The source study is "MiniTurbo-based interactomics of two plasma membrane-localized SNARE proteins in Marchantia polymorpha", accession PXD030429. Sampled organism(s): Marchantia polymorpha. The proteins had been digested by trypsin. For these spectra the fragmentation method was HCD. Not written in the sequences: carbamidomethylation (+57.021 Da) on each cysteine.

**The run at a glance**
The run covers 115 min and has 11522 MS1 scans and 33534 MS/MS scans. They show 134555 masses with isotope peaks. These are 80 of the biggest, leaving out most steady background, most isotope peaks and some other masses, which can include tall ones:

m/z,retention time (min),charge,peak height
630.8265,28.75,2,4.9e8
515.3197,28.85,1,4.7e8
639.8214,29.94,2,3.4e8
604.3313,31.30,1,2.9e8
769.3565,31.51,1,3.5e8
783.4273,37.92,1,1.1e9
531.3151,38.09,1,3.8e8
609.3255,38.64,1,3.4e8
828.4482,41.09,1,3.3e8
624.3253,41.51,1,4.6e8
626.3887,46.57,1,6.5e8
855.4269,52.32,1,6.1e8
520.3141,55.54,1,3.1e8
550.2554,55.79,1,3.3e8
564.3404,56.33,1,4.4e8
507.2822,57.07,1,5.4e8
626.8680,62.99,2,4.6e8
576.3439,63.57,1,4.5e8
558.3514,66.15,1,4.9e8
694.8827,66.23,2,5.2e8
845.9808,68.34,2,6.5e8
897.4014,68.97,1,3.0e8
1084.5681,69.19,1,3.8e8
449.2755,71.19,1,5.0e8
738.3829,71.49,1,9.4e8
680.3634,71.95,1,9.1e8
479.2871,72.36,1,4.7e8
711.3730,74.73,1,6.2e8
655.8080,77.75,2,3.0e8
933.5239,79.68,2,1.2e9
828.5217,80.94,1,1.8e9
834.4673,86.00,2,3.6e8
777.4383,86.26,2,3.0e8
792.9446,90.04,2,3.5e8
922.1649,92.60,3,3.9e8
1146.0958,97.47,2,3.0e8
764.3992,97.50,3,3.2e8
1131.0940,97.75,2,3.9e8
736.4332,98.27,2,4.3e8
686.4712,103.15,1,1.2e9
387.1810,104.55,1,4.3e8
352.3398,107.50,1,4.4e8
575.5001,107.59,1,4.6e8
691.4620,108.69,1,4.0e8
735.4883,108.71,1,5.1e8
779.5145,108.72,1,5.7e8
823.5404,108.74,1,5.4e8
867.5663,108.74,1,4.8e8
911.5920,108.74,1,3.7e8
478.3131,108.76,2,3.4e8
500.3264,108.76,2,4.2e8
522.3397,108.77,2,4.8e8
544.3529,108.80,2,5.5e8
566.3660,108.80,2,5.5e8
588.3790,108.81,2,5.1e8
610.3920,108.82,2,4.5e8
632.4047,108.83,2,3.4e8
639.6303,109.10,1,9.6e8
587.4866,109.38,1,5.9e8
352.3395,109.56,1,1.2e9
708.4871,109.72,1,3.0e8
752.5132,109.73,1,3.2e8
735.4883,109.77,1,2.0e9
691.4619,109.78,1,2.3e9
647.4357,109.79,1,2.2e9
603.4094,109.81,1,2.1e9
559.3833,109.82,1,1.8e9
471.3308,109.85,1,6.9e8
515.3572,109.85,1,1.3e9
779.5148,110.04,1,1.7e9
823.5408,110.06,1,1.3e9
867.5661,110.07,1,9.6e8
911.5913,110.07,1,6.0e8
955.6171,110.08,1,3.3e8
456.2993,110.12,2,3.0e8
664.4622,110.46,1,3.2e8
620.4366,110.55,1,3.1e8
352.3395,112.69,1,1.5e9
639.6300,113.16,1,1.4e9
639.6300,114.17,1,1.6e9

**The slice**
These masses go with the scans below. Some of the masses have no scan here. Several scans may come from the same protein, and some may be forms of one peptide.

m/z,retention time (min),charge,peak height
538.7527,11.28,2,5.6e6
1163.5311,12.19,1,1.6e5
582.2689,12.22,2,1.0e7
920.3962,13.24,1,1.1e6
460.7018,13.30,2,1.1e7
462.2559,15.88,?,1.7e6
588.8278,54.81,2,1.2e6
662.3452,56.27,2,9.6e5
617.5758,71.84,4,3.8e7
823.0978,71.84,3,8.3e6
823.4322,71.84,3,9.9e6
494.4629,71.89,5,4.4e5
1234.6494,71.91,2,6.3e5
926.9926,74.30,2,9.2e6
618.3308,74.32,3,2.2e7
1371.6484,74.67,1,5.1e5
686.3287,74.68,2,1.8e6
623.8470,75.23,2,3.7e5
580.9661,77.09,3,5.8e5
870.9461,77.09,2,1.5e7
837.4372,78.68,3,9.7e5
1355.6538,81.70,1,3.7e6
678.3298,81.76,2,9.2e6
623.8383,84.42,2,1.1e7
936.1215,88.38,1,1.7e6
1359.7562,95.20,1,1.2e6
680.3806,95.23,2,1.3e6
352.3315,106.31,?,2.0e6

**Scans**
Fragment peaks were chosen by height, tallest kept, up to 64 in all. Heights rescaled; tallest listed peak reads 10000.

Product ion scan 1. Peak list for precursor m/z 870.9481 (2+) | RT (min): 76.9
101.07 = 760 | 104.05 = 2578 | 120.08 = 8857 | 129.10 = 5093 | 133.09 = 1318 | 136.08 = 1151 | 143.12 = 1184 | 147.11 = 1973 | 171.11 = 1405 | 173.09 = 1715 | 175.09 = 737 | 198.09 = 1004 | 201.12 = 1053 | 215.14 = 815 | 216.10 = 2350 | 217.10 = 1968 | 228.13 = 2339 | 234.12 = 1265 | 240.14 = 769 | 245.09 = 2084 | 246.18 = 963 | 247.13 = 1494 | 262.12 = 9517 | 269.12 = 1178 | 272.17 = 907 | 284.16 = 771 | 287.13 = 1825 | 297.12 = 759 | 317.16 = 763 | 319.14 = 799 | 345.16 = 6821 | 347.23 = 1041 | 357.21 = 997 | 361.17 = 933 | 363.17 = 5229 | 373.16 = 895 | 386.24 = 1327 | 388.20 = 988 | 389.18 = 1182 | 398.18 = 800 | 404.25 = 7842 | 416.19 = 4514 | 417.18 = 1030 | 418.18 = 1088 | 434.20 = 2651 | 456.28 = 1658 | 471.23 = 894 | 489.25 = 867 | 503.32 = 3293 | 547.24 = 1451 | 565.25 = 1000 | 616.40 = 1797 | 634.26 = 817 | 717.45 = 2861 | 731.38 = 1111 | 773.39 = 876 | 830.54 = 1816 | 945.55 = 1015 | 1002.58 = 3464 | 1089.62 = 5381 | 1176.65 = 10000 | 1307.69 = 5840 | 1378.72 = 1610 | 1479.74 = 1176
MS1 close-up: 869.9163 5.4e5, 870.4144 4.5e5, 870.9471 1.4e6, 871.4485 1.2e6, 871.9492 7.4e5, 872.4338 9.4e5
Peptide call: FNTAMSSGDITLVGTVK
P(correct): 99%
Protein: D-3-phosphoglycerate dehydrogenase (MARPO_0030s0029, A0A2R6X868)
Ions assigned:
- 147.11: y1
- 246.18: y2
- 347.23: y3
- 404.25: y4
- 503.32: y5
- 616.40: y6
- 717.45: y7
- 830.54: y8
- 1002.58: y10
- 1089.62: y11
- 1176.65: y12
- 1307.69: y13
- 1378.72: y14
- 262.12: b2
- 363.17: b3
- 434.20: b4
- 565.25: b5
- 129.10: y1-H2O
- 386.24: y4-H2O
- 731.38: y15-H2O 2+
- 245.09: b2-NH3
- 345.16: b3-H2O
- 416.19: b4-H2O
- 547.24: b5-H2O
- 634.26: b6-H2O
- 234.12: a2
- 173.09: internal TA
- 198.09: internal NT-H2O
- 201.12: internal TV
- 215.14: internal IT
- 216.10: internal NT
- 269.12: internal NTA-H2O
- 287.13: internal NTA
- 357.21: internal VGTV
- 418.18: internal NTAM
- 104.05: Imm-M
- 120.08: Imm-F

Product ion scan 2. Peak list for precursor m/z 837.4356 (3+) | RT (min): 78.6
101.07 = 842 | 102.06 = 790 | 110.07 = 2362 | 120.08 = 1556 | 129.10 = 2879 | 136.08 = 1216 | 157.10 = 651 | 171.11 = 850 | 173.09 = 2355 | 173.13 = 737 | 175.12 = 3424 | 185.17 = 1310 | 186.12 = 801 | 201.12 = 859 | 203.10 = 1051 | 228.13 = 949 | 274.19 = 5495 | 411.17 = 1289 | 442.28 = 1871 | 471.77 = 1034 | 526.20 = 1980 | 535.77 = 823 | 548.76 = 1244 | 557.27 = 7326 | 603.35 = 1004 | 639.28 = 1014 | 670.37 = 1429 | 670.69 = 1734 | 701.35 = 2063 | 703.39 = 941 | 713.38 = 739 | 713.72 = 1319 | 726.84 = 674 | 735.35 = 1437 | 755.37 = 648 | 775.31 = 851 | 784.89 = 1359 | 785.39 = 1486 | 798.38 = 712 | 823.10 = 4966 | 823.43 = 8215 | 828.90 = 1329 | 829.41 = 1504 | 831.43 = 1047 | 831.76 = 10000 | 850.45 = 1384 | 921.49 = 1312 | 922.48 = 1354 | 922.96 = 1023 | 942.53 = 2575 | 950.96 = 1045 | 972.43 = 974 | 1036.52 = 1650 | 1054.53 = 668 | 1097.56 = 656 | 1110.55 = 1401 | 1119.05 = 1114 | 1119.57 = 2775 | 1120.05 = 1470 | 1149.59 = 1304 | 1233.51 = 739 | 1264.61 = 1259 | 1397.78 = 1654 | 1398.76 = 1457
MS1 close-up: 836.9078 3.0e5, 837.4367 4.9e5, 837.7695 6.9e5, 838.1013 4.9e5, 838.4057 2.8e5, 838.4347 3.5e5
Peptide call: no peptide assigned

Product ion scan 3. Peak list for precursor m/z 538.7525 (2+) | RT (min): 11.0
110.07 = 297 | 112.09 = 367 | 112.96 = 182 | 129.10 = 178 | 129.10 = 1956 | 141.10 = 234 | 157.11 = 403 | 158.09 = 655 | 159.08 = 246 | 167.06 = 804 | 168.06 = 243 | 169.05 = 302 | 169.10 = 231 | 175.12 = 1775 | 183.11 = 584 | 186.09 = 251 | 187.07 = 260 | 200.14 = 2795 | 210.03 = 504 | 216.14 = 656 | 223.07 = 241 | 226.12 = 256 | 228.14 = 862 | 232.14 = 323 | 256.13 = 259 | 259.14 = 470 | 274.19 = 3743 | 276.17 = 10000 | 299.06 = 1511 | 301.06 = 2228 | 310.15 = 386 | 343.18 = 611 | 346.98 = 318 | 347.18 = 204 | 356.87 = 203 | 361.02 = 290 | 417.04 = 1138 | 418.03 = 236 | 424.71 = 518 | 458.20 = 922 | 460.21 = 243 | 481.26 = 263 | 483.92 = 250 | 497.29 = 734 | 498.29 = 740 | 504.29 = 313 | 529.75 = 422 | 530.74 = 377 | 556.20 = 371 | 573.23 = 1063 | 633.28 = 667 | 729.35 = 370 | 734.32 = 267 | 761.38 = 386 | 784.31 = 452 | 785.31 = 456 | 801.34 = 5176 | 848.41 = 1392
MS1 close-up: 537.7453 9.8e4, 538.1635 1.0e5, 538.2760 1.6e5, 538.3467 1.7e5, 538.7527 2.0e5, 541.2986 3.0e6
Peptide call: RADDDLDTR
P(correct): 98%
Protein: D-3-phosphoglycerate dehydrogenase (MARPO_0030s0029, A0A2R6X868)
Ions assigned:
- 175.12: y1
- 276.17: y2
- 504.29: y4
- 343.18: b3
- 458.20: b4
- 573.23: b5
- 801.34: b7
- 157.11: y1-H2O
- 158.09: y1-NH3
- 259.14: y2-NH3
- 556.20: b5-NH3
- 784.31: b7-NH3
- 529.75: precursor-H2O 2+
- 159.08: internal AD-CO
- 187.07: internal AD
- 112.09: Imm-R-NH3
- 785.31: b7-NH3 iso1

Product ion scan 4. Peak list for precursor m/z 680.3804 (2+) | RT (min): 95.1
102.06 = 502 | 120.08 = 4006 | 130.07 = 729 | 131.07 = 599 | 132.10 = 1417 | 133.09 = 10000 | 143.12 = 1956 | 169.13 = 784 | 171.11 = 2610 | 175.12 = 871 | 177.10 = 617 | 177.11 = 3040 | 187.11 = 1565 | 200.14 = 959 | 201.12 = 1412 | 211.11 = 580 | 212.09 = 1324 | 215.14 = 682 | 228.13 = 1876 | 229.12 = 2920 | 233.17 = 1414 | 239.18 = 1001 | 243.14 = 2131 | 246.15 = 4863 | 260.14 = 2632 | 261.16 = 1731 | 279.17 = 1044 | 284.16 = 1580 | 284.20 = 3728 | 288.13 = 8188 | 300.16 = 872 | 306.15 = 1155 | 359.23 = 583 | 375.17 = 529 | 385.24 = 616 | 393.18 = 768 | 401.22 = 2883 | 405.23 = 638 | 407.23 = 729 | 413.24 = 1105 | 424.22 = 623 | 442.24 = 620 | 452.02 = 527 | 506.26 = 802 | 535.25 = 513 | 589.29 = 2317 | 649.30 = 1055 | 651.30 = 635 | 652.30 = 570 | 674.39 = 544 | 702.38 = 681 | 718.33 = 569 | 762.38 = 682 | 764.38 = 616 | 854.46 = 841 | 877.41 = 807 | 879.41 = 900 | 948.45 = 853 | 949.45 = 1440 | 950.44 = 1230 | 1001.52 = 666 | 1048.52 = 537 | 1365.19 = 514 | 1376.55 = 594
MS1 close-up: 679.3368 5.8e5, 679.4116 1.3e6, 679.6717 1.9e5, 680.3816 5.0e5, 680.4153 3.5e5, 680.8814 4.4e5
Peptide call: GLIEPVSSAFINL
P(correct): 99%
Protein: D-3-phosphoglycerate dehydrogenase (MARPO_0030s0029, A0A2R6X868)
Ions assigned:
- 132.10: y1
- 246.15: y2
- 359.23: y3
- 171.11: b2
- 284.20: b3
- 413.24: b4
- 854.46: b9
- 228.13: y2-H2O
- 229.12: y2-NH3
- 143.12: a2
- 385.24: a4
- 284.16: internal PVS
- 288.13: internal SAF-H2O
- 306.15: internal SAF
- 393.18: internal SSAF
- 589.29: internal PVSSAF
- 102.06: Imm-E
- 120.08: Imm-F

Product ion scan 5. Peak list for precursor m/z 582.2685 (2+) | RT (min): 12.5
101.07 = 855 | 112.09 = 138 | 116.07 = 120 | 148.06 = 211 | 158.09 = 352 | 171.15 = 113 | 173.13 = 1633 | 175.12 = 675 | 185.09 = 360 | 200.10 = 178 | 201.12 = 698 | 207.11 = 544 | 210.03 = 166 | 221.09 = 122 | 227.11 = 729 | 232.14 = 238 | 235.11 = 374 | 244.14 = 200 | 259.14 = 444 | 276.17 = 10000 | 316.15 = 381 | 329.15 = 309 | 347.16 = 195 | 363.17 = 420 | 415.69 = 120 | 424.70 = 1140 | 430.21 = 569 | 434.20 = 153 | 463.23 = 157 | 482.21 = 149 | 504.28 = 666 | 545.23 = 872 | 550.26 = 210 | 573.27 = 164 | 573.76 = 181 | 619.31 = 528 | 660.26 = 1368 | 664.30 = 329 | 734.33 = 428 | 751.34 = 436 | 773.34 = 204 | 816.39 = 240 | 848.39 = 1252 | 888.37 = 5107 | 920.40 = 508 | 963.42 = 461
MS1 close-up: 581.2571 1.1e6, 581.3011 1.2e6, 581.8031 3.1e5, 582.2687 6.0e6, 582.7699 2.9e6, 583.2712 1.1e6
Against scan 3, this peptide measures about 87.03 Da heavier. Recurring here: scan 3's y1, y2 and y4. Moved by the same mass: scan 3's b3 to 430.21 (b4 here), b4 to 545.23 (b5 here), b5 to 660.26 (b6 here), b7 to 888.37 (b8 here).
Peptide call: SRADDDLDTR
P(correct): 99%
Protein: D-3-phosphoglycerate dehydrogenase (MARPO_0030s0029, A0A2R6X868)
Ions assigned:
- 175.12: y1
- 276.17: y2
- 504.28: y4
- 619.31: y5
- 734.33: y6
- 920.40: y8
- 244.14: b2
- 430.21: b4
- 545.23: b5
- 660.26: b6
- 773.34: b7
- 888.37: b8
- 158.09: y1-NH3
- 259.14: y2-NH3
- 227.11: b2-NH3
- 573.27: precursor-H2O 2+
- 573.76: precursor-NH3 2+
- 112.09: Imm-R-NH3

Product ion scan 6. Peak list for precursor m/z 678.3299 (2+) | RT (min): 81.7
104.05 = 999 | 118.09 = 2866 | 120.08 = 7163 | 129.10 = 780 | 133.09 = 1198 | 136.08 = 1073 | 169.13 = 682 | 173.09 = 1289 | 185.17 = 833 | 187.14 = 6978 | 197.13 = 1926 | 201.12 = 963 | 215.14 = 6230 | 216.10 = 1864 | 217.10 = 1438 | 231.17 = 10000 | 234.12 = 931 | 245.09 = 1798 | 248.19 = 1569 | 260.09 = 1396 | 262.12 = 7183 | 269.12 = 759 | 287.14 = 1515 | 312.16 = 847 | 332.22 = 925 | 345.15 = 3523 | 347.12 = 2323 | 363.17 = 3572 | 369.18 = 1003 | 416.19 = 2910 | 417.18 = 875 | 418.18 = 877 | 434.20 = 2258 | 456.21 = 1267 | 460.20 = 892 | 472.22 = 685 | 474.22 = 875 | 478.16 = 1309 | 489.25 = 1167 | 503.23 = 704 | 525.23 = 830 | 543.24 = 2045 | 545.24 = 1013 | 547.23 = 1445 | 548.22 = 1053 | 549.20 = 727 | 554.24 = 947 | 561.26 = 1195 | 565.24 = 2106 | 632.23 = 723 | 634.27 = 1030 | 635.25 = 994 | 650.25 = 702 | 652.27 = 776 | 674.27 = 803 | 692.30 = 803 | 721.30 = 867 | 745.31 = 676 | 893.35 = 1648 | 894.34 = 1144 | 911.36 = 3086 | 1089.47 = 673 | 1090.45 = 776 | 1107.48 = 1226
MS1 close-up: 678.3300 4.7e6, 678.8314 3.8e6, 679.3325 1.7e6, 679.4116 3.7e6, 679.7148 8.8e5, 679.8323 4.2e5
Against scan 1, this peptide measures about 385.24 Da lighter. Recurring here: that scan's b2, b3, b4 and b5. Moved by the same mass: that scan's y5 to 118.09 (y1 here), y6 to 231.17 (y2 here), y7 to 332.22 (y3 here).
Peptide call: FNTAMSSGDITLV
P(correct): 99%
Protein: D-3-phosphoglycerate dehydrogenase (MARPO_0030s0029, A0A2R6X868)
Ions assigned:
- 118.09: y1
- 231.17: y2
- 332.22: y3
- 262.12: b2
- 363.17: b3
- 434.20: b4
- 565.24: b5
- 652.27: b6
- 911.36: b9
- 245.09: b2-NH3
- 345.15: b3-H2O
- 416.19: b4-H2O
- 417.18: b4-NH3
- 547.23: b5-H2O
- 548.22: b5-NH3
- 634.27: b6-H2O
- 635.25: b6-NH3
- 721.30: b7-H2O
- 893.35: b9-H2O
- 1107.48: b11-H2O
- 234.12: a2
- 173.09: internal TA
- 187.14: internal IT-CO
- 197.13: internal IT-H2O
- 215.14: internal IT
- 216.10: internal NT
- 260.09: internal SGD
- 269.12: internal NTA-H2O
- 287.14: internal NTA
- 347.12: internal SSGD
- 418.18: internal NTAM
- 104.05: Imm-M
- 120.08: Imm-F

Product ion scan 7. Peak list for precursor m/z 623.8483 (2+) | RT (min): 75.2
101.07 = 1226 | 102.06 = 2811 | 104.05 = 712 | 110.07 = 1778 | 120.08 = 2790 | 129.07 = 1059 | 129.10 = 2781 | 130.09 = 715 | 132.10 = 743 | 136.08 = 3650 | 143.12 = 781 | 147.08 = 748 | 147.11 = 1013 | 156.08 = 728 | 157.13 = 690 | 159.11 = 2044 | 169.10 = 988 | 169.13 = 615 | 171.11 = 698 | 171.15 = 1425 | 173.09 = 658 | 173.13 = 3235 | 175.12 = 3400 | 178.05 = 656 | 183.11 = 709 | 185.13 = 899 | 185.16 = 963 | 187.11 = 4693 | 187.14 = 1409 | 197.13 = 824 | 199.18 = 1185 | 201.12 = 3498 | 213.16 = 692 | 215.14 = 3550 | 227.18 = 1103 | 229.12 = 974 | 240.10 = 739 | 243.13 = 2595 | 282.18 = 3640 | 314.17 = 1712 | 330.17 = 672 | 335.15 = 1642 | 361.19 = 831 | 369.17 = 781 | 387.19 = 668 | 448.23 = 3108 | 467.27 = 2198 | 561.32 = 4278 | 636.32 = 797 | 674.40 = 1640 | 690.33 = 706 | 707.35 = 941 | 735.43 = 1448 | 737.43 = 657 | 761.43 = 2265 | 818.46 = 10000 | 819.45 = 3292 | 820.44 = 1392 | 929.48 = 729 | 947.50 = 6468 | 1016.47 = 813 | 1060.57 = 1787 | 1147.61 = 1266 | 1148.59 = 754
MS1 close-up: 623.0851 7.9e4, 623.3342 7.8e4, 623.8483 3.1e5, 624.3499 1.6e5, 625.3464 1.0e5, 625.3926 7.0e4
Peptide call: VSLEGSIILCR
P(correct): 99%
Protein: D-3-phosphoglycerate dehydrogenase (MARPO_0030s0029, A0A2R6X868)
Ions assigned:
- 175.12: y1
- 335.15: y2
- 448.23: y3
- 561.32: y4
- 674.40: y5
- 761.43: y6
- 818.46: y7
- 947.50: y8
- 1060.57: y9
- 1147.61: y10
- 187.11: b2
- 929.48: y8-H2O
- 169.10: b2-H2O
- 282.18: b3-H2O
- 159.11: a2
- 173.13: internal SL-CO
- 183.11: internal SL-H2O
- 199.18: internal II-CO
- 201.12: internal SL
- 215.14: internal LE-CO
- 227.18: internal II
- 243.13: internal LE
- 330.17: internal SLE
- 387.19: internal SLEG
- 102.06: Imm-E

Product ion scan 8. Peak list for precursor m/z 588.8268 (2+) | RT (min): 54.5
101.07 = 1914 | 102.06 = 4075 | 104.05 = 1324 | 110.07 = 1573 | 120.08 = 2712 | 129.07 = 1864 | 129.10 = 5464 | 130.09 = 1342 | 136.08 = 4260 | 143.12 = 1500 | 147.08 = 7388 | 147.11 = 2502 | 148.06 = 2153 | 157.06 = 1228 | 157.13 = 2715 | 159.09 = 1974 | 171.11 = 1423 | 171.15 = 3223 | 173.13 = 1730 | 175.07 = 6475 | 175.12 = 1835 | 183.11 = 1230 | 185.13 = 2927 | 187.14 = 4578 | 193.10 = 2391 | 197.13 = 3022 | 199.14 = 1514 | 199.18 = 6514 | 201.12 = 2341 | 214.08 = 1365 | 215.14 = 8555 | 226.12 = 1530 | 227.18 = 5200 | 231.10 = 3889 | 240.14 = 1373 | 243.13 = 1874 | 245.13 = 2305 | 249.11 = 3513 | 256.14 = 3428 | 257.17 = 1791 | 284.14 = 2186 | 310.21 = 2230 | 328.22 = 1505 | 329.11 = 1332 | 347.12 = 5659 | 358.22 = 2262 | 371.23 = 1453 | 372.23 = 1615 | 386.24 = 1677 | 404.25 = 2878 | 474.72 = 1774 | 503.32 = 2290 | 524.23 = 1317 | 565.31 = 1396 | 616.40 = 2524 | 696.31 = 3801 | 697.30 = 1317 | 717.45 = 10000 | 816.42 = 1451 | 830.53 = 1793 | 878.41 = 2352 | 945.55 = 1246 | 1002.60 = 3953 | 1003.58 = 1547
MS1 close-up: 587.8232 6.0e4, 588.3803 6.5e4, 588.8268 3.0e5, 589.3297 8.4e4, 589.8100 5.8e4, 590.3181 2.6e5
Compared with scan 1, the neutral mass is about 564.24 Da lighter. Recurring here: scan 1's y1, y4, y5, y6, y7 and y8.
Peptide call: SSGDITLVGTVK
P(correct): 99%
Protein: D-3-phosphoglycerate dehydrogenase (MARPO_0030s0029, A0A2R6X868)
Ions assigned:
- 147.11: y1
- 404.25: y4
- 503.32: y5
- 616.40: y6
- 717.45: y7
- 830.53: y8
- 175.07: b2
- 347.12: b4
- 129.10: y1-H2O
- 130.09: y1-NH3
- 386.24: y4-H2O
- 157.06: b2-H2O
- 214.08: b3-H2O
- 329.11: b4-H2O
- 147.08: a2
- 310.21: internal ITL-H2O
- 328.22: internal ITL
- 371.23: internal TLVG

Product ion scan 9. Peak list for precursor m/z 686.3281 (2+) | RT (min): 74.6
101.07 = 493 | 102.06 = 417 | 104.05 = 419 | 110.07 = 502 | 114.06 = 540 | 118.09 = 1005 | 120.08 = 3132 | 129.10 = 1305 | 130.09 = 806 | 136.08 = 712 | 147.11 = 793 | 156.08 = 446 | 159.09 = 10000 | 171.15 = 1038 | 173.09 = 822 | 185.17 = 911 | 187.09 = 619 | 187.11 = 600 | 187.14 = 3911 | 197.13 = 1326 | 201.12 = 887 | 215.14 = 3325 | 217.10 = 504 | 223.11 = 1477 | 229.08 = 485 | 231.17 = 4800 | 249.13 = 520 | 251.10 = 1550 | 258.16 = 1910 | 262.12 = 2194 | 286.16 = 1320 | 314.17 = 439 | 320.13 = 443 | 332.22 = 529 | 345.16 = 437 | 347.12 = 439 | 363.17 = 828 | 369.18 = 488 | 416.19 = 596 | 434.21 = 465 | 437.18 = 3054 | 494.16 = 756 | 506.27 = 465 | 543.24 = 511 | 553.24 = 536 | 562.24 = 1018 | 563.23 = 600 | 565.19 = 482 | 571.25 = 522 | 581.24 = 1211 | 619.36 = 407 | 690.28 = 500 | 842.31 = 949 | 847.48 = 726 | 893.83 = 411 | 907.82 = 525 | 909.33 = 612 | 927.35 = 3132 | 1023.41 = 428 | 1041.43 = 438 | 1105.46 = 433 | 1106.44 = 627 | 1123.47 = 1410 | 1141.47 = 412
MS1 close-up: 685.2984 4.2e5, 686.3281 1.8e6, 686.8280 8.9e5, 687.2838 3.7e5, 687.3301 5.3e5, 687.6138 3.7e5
Against scan 6, this peptide measures about 16.00 Da heavier. Shared peaks include scan 6's b2, b3, b4, y1, y2 and y3. Shifted by that mass: that scan's b5 to 581.24, b9 to 927.35.
Peptide call: FNTAM(ox)SSGDITLV
P(correct): 99%
Protein: D-3-phosphoglycerate dehydrogenase (MARPO_0030s0029, A0A2R6X868)
Ions assigned:
- 118.09: y1
- 231.17: y2
- 332.22: y3
- 262.12: b2
- 363.17: b3
- 434.21: b4
- 581.24: b5
- 927.35: b9
- 1141.47: b11
- 345.16: b3-H2O
- 416.19: b4-H2O
- 563.23: b5-H2O
- 909.33: b9-H2O
- 1023.41: b10-NH3
- 1123.47: b11-H2O
- 320.13: internal TAM(ox)
- 347.12: internal SSGD
- 104.05: Imm-M
- 120.08: Imm-F

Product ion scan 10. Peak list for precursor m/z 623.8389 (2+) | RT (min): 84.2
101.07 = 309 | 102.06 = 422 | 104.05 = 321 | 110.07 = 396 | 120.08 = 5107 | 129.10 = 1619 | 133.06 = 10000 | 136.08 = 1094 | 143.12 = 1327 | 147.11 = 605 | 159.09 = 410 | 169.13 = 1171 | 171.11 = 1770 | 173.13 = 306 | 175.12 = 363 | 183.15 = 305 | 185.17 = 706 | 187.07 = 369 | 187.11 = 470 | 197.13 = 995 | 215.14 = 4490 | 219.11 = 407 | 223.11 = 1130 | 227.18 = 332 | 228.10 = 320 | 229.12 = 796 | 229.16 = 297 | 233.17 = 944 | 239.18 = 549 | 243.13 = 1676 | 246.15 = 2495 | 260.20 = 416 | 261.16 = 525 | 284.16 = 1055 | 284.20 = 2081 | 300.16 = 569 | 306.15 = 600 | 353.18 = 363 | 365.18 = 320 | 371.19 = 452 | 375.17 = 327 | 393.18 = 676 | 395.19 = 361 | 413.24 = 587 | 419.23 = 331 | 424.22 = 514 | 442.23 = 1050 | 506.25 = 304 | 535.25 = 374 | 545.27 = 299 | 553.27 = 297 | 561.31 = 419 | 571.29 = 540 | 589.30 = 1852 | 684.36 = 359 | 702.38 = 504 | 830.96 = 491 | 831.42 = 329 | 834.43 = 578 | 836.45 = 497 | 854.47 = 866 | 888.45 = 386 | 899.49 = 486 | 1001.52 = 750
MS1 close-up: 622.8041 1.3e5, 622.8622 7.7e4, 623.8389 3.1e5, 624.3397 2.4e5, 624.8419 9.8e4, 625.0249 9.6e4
Relative to scan 4, the neutral mass is about 113.08 Da lighter. Shared peaks include scan 4's b2, b3, b4 and b9. Shifted by that mass: that scan's y2 to 133.06 (y1 here), y3 to 246.15 (y2 here).
Peptide call: GLIEPVSSAFIN
P(correct): 99%
Protein: D-3-phosphoglycerate dehydrogenase (MARPO_0030s0029, A0A2R6X868)
Ions assigned:
- 133.06: y1
- 246.15: y2
- 834.43: y8
- 171.11: b2
- 284.20: b3
- 413.24: b4
- 854.47: b9
- 1001.52: b10
- 229.12: y2-NH3
- 836.45: b9-H2O
- 143.12: a2
- 169.13: internal PV-CO
- 187.11: internal VS
- 197.13: internal PV
- 215.14: internal IE-CO
- 219.11: internal AF
- 227.18: internal LI
- 233.17: internal FI-CO
- 243.13: internal IE
- 261.16: internal FI
- 284.16: internal PVS
- 306.15: internal SAF
- 371.19: internal PVSS
- 393.18: internal SSAF
- 419.23: internal SAFI
- 442.23: internal PVSSA
- 589.30: internal PVSSAF
- 102.06: Imm-E
- 120.08: Imm-F

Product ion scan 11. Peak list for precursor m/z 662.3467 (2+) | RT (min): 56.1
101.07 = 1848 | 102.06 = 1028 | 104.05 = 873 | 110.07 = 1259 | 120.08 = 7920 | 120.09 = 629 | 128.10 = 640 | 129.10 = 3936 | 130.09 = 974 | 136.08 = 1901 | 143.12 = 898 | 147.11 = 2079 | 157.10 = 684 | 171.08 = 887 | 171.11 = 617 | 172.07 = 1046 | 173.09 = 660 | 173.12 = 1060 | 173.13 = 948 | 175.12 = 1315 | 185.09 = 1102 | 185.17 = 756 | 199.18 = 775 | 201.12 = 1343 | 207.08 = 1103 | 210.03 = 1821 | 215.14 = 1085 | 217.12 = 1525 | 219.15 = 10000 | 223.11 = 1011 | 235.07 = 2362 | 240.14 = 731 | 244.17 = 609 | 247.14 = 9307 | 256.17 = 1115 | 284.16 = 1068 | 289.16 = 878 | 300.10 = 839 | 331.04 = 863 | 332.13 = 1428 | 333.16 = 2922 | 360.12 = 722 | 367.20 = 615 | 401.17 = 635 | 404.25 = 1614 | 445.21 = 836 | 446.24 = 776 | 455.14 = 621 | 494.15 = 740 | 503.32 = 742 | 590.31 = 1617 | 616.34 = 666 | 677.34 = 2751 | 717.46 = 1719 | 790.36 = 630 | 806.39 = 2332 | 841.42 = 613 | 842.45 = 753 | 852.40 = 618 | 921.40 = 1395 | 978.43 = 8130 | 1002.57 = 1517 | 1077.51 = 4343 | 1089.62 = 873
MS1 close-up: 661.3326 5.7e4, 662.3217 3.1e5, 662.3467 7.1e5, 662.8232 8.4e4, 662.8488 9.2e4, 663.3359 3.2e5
Compared with scan 8, the neutral mass is about 147.04 Da heavier. Recurring here: scan 8's y1, y4, y5 and y7. Shifted by that mass: that scan's b4 to 494.15 (b5 here).
Peptide call: M(ox)SSGDITLVGTVK
P(correct): 90%
Protein: D-3-phosphoglycerate dehydrogenase (MARPO_0030s0029, A0A2R6X868)
Ions assigned:
- 147.11: y1
- 404.25: y4
- 503.32: y5
- 717.46: y7
- 1002.57: y10
- 1089.62: y11
- 235.07: b2
- 494.15: b5
- 129.10: y1-H2O
- 130.09: y1-NH3
- 171.08: b2-CH4SO
- 207.08: a2
- 104.05: Imm-M

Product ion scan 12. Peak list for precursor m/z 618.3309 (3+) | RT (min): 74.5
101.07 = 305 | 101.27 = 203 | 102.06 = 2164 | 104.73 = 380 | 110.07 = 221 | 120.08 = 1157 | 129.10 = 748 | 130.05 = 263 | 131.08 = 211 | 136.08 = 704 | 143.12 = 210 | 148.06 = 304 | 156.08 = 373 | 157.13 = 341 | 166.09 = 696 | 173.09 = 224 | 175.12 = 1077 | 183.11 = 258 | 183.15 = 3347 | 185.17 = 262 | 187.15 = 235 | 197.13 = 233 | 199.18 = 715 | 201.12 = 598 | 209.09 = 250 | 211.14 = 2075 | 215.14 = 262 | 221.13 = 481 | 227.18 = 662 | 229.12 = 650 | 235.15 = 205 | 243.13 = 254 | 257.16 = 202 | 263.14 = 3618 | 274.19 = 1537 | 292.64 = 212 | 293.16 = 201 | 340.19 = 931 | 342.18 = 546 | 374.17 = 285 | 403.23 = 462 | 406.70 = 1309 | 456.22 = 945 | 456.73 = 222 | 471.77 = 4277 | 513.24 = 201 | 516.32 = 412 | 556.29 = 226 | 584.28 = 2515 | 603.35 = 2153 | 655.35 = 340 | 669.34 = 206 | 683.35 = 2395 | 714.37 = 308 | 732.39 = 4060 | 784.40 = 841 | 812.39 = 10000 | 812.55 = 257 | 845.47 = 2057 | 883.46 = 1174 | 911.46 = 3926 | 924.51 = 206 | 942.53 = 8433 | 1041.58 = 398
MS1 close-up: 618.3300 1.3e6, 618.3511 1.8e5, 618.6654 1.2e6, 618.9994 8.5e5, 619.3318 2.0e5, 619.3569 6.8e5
Peptide call: RPSDGAVEVPLESIEVR
P(correct): 99%
Protein: D-3-phosphoglycerate dehydrogenase (MARPO_0030s0029, A0A2R6X868)
Ions assigned:
- 175.12: y1
- 274.19: y2
- 403.23: y3
- 516.32: y4
- 603.35: y5
- 732.39: y6
- 845.47: y7
- 942.53: y8
- 471.77: y8 2+
- 456.22: b4
- 513.24: b5
- 584.28: b6
- 292.64: b6 2+
- 683.35: b7
- 342.18: b7 2+
- 812.39: b8
- 406.70: b8 2+
- 911.46: b9
- 669.34: b13 2+
- 257.16: y2-NH3
- 924.51: y8-H2O
- 556.29: a6
- 655.35: a7
- 784.40: a8
- 883.46: a9
- 183.11: internal SI-H2O
- 183.15: internal PL-CO
- 197.13: internal VP
- 201.12: internal SI
- 211.14: internal PL
- 215.14: internal LE-CO
- 229.12: internal VE
- 243.13: internal LE
- 340.19: internal PLE
- 102.06: Imm-E

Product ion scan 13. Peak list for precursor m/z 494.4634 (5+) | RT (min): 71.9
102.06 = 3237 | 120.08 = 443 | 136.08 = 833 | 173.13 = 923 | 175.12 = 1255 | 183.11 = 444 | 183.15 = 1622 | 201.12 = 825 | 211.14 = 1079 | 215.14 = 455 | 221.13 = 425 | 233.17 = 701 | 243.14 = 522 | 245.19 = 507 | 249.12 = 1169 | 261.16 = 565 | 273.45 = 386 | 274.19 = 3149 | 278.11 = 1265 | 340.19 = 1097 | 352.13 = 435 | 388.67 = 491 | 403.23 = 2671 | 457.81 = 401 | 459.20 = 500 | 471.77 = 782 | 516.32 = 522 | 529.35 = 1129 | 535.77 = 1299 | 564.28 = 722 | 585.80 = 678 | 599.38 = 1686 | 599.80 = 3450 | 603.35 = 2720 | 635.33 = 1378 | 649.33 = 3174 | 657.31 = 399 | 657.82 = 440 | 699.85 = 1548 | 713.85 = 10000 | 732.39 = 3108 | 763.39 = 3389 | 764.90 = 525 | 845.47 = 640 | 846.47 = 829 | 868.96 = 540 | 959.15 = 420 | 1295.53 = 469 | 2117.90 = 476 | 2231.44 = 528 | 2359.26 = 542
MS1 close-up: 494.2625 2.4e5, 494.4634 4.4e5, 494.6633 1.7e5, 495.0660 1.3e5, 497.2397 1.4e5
Peptide call: ISEERRPSDGAVEVPLESIEVR via the M+1 peak
P(correct): 99%
Protein: D-3-phosphoglycerate dehydrogenase (MARPO_0030s0029, A0A2R6X868)
Ions assigned:
- 175.12: y1
- 274.19: y2
- 403.23: y3
- 516.32: y4
- 603.35: y5
- 732.39: y6
- 845.47: y7
- 471.77: y8 2+
- 201.12: b2
- 535.77: b9 2+
- 564.28: b10 2+
- 599.80: b11 2+
- 649.33: b12 2+
- 713.85: b13 2+
- 763.39: b14 2+
- 183.11: b2-H2O
- 173.13: a2
- 183.15: internal PL-CO
- 211.14: internal PL
- 215.14: internal LE-CO
- 243.14: internal LE
- 340.19: internal PLE
- 102.06: Imm-E
- 846.47: y7 iso1

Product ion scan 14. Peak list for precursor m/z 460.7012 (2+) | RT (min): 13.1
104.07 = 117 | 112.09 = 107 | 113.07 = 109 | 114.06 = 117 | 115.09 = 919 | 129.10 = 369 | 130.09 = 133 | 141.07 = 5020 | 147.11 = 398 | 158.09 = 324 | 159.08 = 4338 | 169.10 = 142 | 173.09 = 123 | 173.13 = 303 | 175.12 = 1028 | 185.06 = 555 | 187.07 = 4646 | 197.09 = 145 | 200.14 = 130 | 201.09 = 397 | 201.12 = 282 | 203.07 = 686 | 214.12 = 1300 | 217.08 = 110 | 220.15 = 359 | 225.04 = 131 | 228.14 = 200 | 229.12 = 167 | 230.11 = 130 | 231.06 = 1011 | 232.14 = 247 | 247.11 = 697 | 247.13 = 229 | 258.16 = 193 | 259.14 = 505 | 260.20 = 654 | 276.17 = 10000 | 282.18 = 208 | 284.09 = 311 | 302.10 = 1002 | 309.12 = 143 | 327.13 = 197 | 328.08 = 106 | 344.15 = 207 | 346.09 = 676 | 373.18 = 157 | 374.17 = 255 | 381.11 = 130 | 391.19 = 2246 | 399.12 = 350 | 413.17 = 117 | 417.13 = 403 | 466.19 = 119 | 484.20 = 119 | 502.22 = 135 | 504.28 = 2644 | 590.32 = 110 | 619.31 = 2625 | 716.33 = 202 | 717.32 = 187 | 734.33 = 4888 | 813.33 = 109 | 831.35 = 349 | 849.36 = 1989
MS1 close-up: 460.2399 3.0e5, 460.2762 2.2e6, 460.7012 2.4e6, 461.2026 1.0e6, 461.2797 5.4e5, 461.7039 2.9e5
Relative to scan 3, this peptide measures about 156.10 Da lighter. Recurring here: that scan's y1, y2 and y4. Moved by the same mass: that scan's b3 to 187.07 (b2 here), b4 to 302.10 (b3 here), b5 to 417.13 (b4 here).
Peptide call: ADDDLDTR
P(correct): 99%
Protein: D-3-phosphoglycerate dehydrogenase (MARPO_0030s0029, A0A2R6X868)
Ions assigned:
- 175.12: y1
- 276.17: y2
- 391.19: y3
- 504.28: y4
- 619.31: y5
- 734.33: y6
- 849.36: y7
- 187.07: b2
- 302.10: b3
- 417.13: b4
- 158.09: y1-NH3
- 258.16: y2-H2O
- 259.14: y2-NH3
- 373.18: y3-H2O
- 374.17: y3-NH3
- 716.33: y6-H2O
- 831.35: y7-H2O
- 284.09: b3-H2O
- 399.12: b4-H2O
- 159.08: a2
- 201.12: internal DL-CO
- 203.07: internal DD-CO
- 217.08: internal DT
- 229.12: internal DL
- 231.06: internal DD
- 344.15: internal DDL
- 346.09: internal DDD
- 112.09: Imm-R-NH3

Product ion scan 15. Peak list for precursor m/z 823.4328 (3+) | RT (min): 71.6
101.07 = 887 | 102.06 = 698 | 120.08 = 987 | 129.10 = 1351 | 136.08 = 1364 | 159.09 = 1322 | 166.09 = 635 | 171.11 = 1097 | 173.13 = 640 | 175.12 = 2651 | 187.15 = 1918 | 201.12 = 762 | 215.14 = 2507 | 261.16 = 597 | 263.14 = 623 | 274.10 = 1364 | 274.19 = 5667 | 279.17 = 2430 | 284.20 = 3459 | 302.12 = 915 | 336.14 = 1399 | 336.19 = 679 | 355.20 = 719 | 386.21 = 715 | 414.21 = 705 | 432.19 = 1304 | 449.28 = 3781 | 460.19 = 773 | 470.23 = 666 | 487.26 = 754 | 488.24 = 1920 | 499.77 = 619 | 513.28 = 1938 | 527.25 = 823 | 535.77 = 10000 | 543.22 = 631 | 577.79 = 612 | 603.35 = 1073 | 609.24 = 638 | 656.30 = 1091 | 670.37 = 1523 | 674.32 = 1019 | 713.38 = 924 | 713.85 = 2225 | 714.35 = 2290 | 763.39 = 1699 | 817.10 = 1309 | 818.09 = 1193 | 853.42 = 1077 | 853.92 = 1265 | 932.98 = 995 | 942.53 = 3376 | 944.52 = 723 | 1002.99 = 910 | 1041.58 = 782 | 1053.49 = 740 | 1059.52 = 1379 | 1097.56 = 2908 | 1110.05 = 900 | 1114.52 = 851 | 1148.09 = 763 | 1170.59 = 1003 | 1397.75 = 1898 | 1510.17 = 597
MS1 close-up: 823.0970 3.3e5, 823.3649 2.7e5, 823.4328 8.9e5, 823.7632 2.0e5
Peptide call: ISEERRPSDGAVEVPLESIEVR via the M+1 peak
P(correct): 90%
Protein: D-3-phosphoglycerate dehydrogenase (MARPO_0030s0029, A0A2R6X868)
Ions assigned:
- 175.12: y1
- 274.19: y2
- 603.35: y5
- 942.53: y8
- 713.38: y19 3+
- 201.12: b2
- 386.21: b6 2+
- 535.77: b9 2+
- 713.85: b13 2+
- 763.39: b14 2+
- 932.98: b17 2+
- 1097.56: b20 2+
- 1053.49: b9-NH3
- 527.25: b9-NH3 2+
- 173.13: a2
- 171.11: internal AV
- 102.06: Imm-E
- 714.35: b13 2+ iso1

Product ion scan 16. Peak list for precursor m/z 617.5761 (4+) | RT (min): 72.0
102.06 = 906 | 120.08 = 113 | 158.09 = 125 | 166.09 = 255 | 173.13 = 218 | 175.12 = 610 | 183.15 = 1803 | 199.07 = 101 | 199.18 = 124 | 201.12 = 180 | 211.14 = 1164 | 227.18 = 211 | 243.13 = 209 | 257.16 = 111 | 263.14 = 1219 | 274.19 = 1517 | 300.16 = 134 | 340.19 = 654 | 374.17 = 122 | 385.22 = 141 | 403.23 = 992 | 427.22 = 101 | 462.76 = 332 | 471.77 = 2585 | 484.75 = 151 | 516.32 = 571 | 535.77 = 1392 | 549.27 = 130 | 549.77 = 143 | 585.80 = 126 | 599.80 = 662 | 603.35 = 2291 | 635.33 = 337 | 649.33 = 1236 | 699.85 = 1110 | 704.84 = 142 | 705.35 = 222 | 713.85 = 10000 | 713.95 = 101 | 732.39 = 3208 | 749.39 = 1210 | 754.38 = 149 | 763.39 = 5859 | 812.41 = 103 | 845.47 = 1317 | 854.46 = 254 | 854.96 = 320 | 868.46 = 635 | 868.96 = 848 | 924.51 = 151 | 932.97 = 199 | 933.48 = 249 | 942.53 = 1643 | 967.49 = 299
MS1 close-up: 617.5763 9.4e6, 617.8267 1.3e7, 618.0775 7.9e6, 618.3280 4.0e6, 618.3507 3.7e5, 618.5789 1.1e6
Compared with scan 12, this peptide measures about 614.30 Da heavier. Shared peaks include that scan's y2, y3, y4, y5, y6, y7, y8 and y8 2+. Moved by the same mass, divided by the ion's charge: that scan's b6 2+ to 599.80 (b11 2+ here), b7 2+ to 649.33 (b12 2+ here), b8 2+ to 713.85 (b13 2+ here).
Peptide call: ISEERRPSDGAVEVPLESIEVR
P(correct): 99%
Protein: D-3-phosphoglycerate dehydrogenase (MARPO_0030s0029, A0A2R6X868)
Ions assigned:
- 175.12: y1
- 274.19: y2
- 403.23: y3
- 516.32: y4
- 603.35: y5
- 732.39: y6
- 845.47: y7
- 942.53: y8
- 471.77: y8 2+
- 201.12: b2
- 535.77: b9 2+
- 599.80: b11 2+
- 649.33: b12 2+
- 713.85: b13 2+
- 763.39: b14 2+
- 932.97: b17 2+
- 158.09: y1-NH3
- 257.16: y2-NH3
- 385.22: y3-H2O
- 924.51: y8-H2O
- 462.76: y8-H2O 2+
- 754.38: b6-NH3
- 704.84: b13-H2O 2+
- 967.49: b18-H2O 2+
- 173.13: a2
- 183.15: internal PL-CO
- 211.14: internal PL
- 243.13: internal LE
- 300.16: internal AVE
- 340.19: internal PLE
- 427.22: internal PLES
- 102.06: Imm-E
- 705.35: b13-H2O 2+ iso1
- 933.48: b17 2+ iso1

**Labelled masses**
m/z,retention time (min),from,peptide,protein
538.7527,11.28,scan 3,RADDDLDTR,D-3-phosphoglycerate dehydrogenase (A0A2R6X868)
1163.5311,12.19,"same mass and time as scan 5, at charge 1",SRADDDLDTR,D-3-phosphoglycerate dehydrogenase (A0A2R6X868)
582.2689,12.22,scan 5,SRADDDLDTR,D-3-phosphoglycerate dehydrogenase (A0A2R6X868)
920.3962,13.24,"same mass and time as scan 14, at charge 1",ADDDLDTR,D-3-phosphoglycerate dehydrogenase (A0A2R6X868)
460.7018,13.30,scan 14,ADDDLDTR,D-3-phosphoglycerate dehydrogenase (A0A2R6X868)
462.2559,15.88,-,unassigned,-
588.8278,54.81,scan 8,SSGDITLVGTVK,D-3-phosphoglycerate dehydrogenase (A0A2R6X868)
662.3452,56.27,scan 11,M(ox)SSGDITLVGTVK,D-3-phosphoglycerate dehydrogenase (A0A2R6X868)
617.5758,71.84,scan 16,ISEERRPSDGAVEVPLESIEVR,D-3-phosphoglycerate dehydrogenase (A0A2R6X868)
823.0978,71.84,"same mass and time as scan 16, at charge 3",ISEERRPSDGAVEVPLESIEVR,D-3-phosphoglycerate dehydrogenase (A0A2R6X868)
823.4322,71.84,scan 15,ISEERRPSDGAVEVPLESIEVR via the M+1 peak,D-3-phosphoglycerate dehydrogenase (A0A2R6X868)
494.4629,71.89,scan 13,ISEERRPSDGAVEVPLESIEVR via the M+1 peak,D-3-phosphoglycerate dehydrogenase (A0A2R6X868)
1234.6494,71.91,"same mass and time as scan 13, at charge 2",ISEERRPSDGAVEVPLESIEVR via the M+1 peak,D-3-phosphoglycerate dehydrogenase (A0A2R6X868)
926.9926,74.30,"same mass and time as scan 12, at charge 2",RPSDGAVEVPLESIEVR,D-3-phosphoglycerate dehydrogenase (A0A2R6X868)
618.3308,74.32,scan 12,RPSDGAVEVPLESIEVR,D-3-phosphoglycerate dehydrogenase (A0A2R6X868)
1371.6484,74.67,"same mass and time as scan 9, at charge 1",FNTAM(ox)SSGDITLV,D-3-phosphoglycerate dehydrogenase (A0A2R6X868)
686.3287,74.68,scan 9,FNTAM(ox)SSGDITLV,D-3-phosphoglycerate dehydrogenase (A0A2R6X868)
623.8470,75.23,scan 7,VSLEGSIILCR,D-3-phosphoglycerate dehydrogenase (A0A2R6X868)
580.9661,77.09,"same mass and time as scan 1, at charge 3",FNTAMSSGDITLVGTVK,D-3-phosphoglycerate dehydrogenase (A0A2R6X868)
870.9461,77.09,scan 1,FNTAMSSGDITLVGTVK,D-3-phosphoglycerate dehydrogenase (A0A2R6X868)
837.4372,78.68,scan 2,unassigned,-
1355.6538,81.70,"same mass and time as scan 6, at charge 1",FNTAMSSGDITLV,D-3-phosphoglycerate dehydrogenase (A0A2R6X868)
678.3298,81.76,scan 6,FNTAMSSGDITLV,D-3-phosphoglycerate dehydrogenase (A0A2R6X868)
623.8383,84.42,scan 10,GLIEPVSSAFIN,D-3-phosphoglycerate dehydrogenase (A0A2R6X868)
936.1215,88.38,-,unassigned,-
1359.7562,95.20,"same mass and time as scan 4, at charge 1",GLIEPVSSAFINL,D-3-phosphoglycerate dehydrogenase (A0A2R6X868)
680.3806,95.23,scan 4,GLIEPVSSAFINL,D-3-phosphoglycerate dehydrogenase (A0A2R6X868)
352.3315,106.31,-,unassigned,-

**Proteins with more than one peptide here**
- Scans 1, 3, 4, 5, 6, 7, 8, 9, 10, 11, 12, 13, 14, 15 and 16: 12 peptides of D-3-phosphoglycerate dehydrogenase (MARPO_0030s0029, A0A2R6X868). These scans cover residues 447-456, 465-477, 491-512, 520-536 and 552-562 of its 630 residues.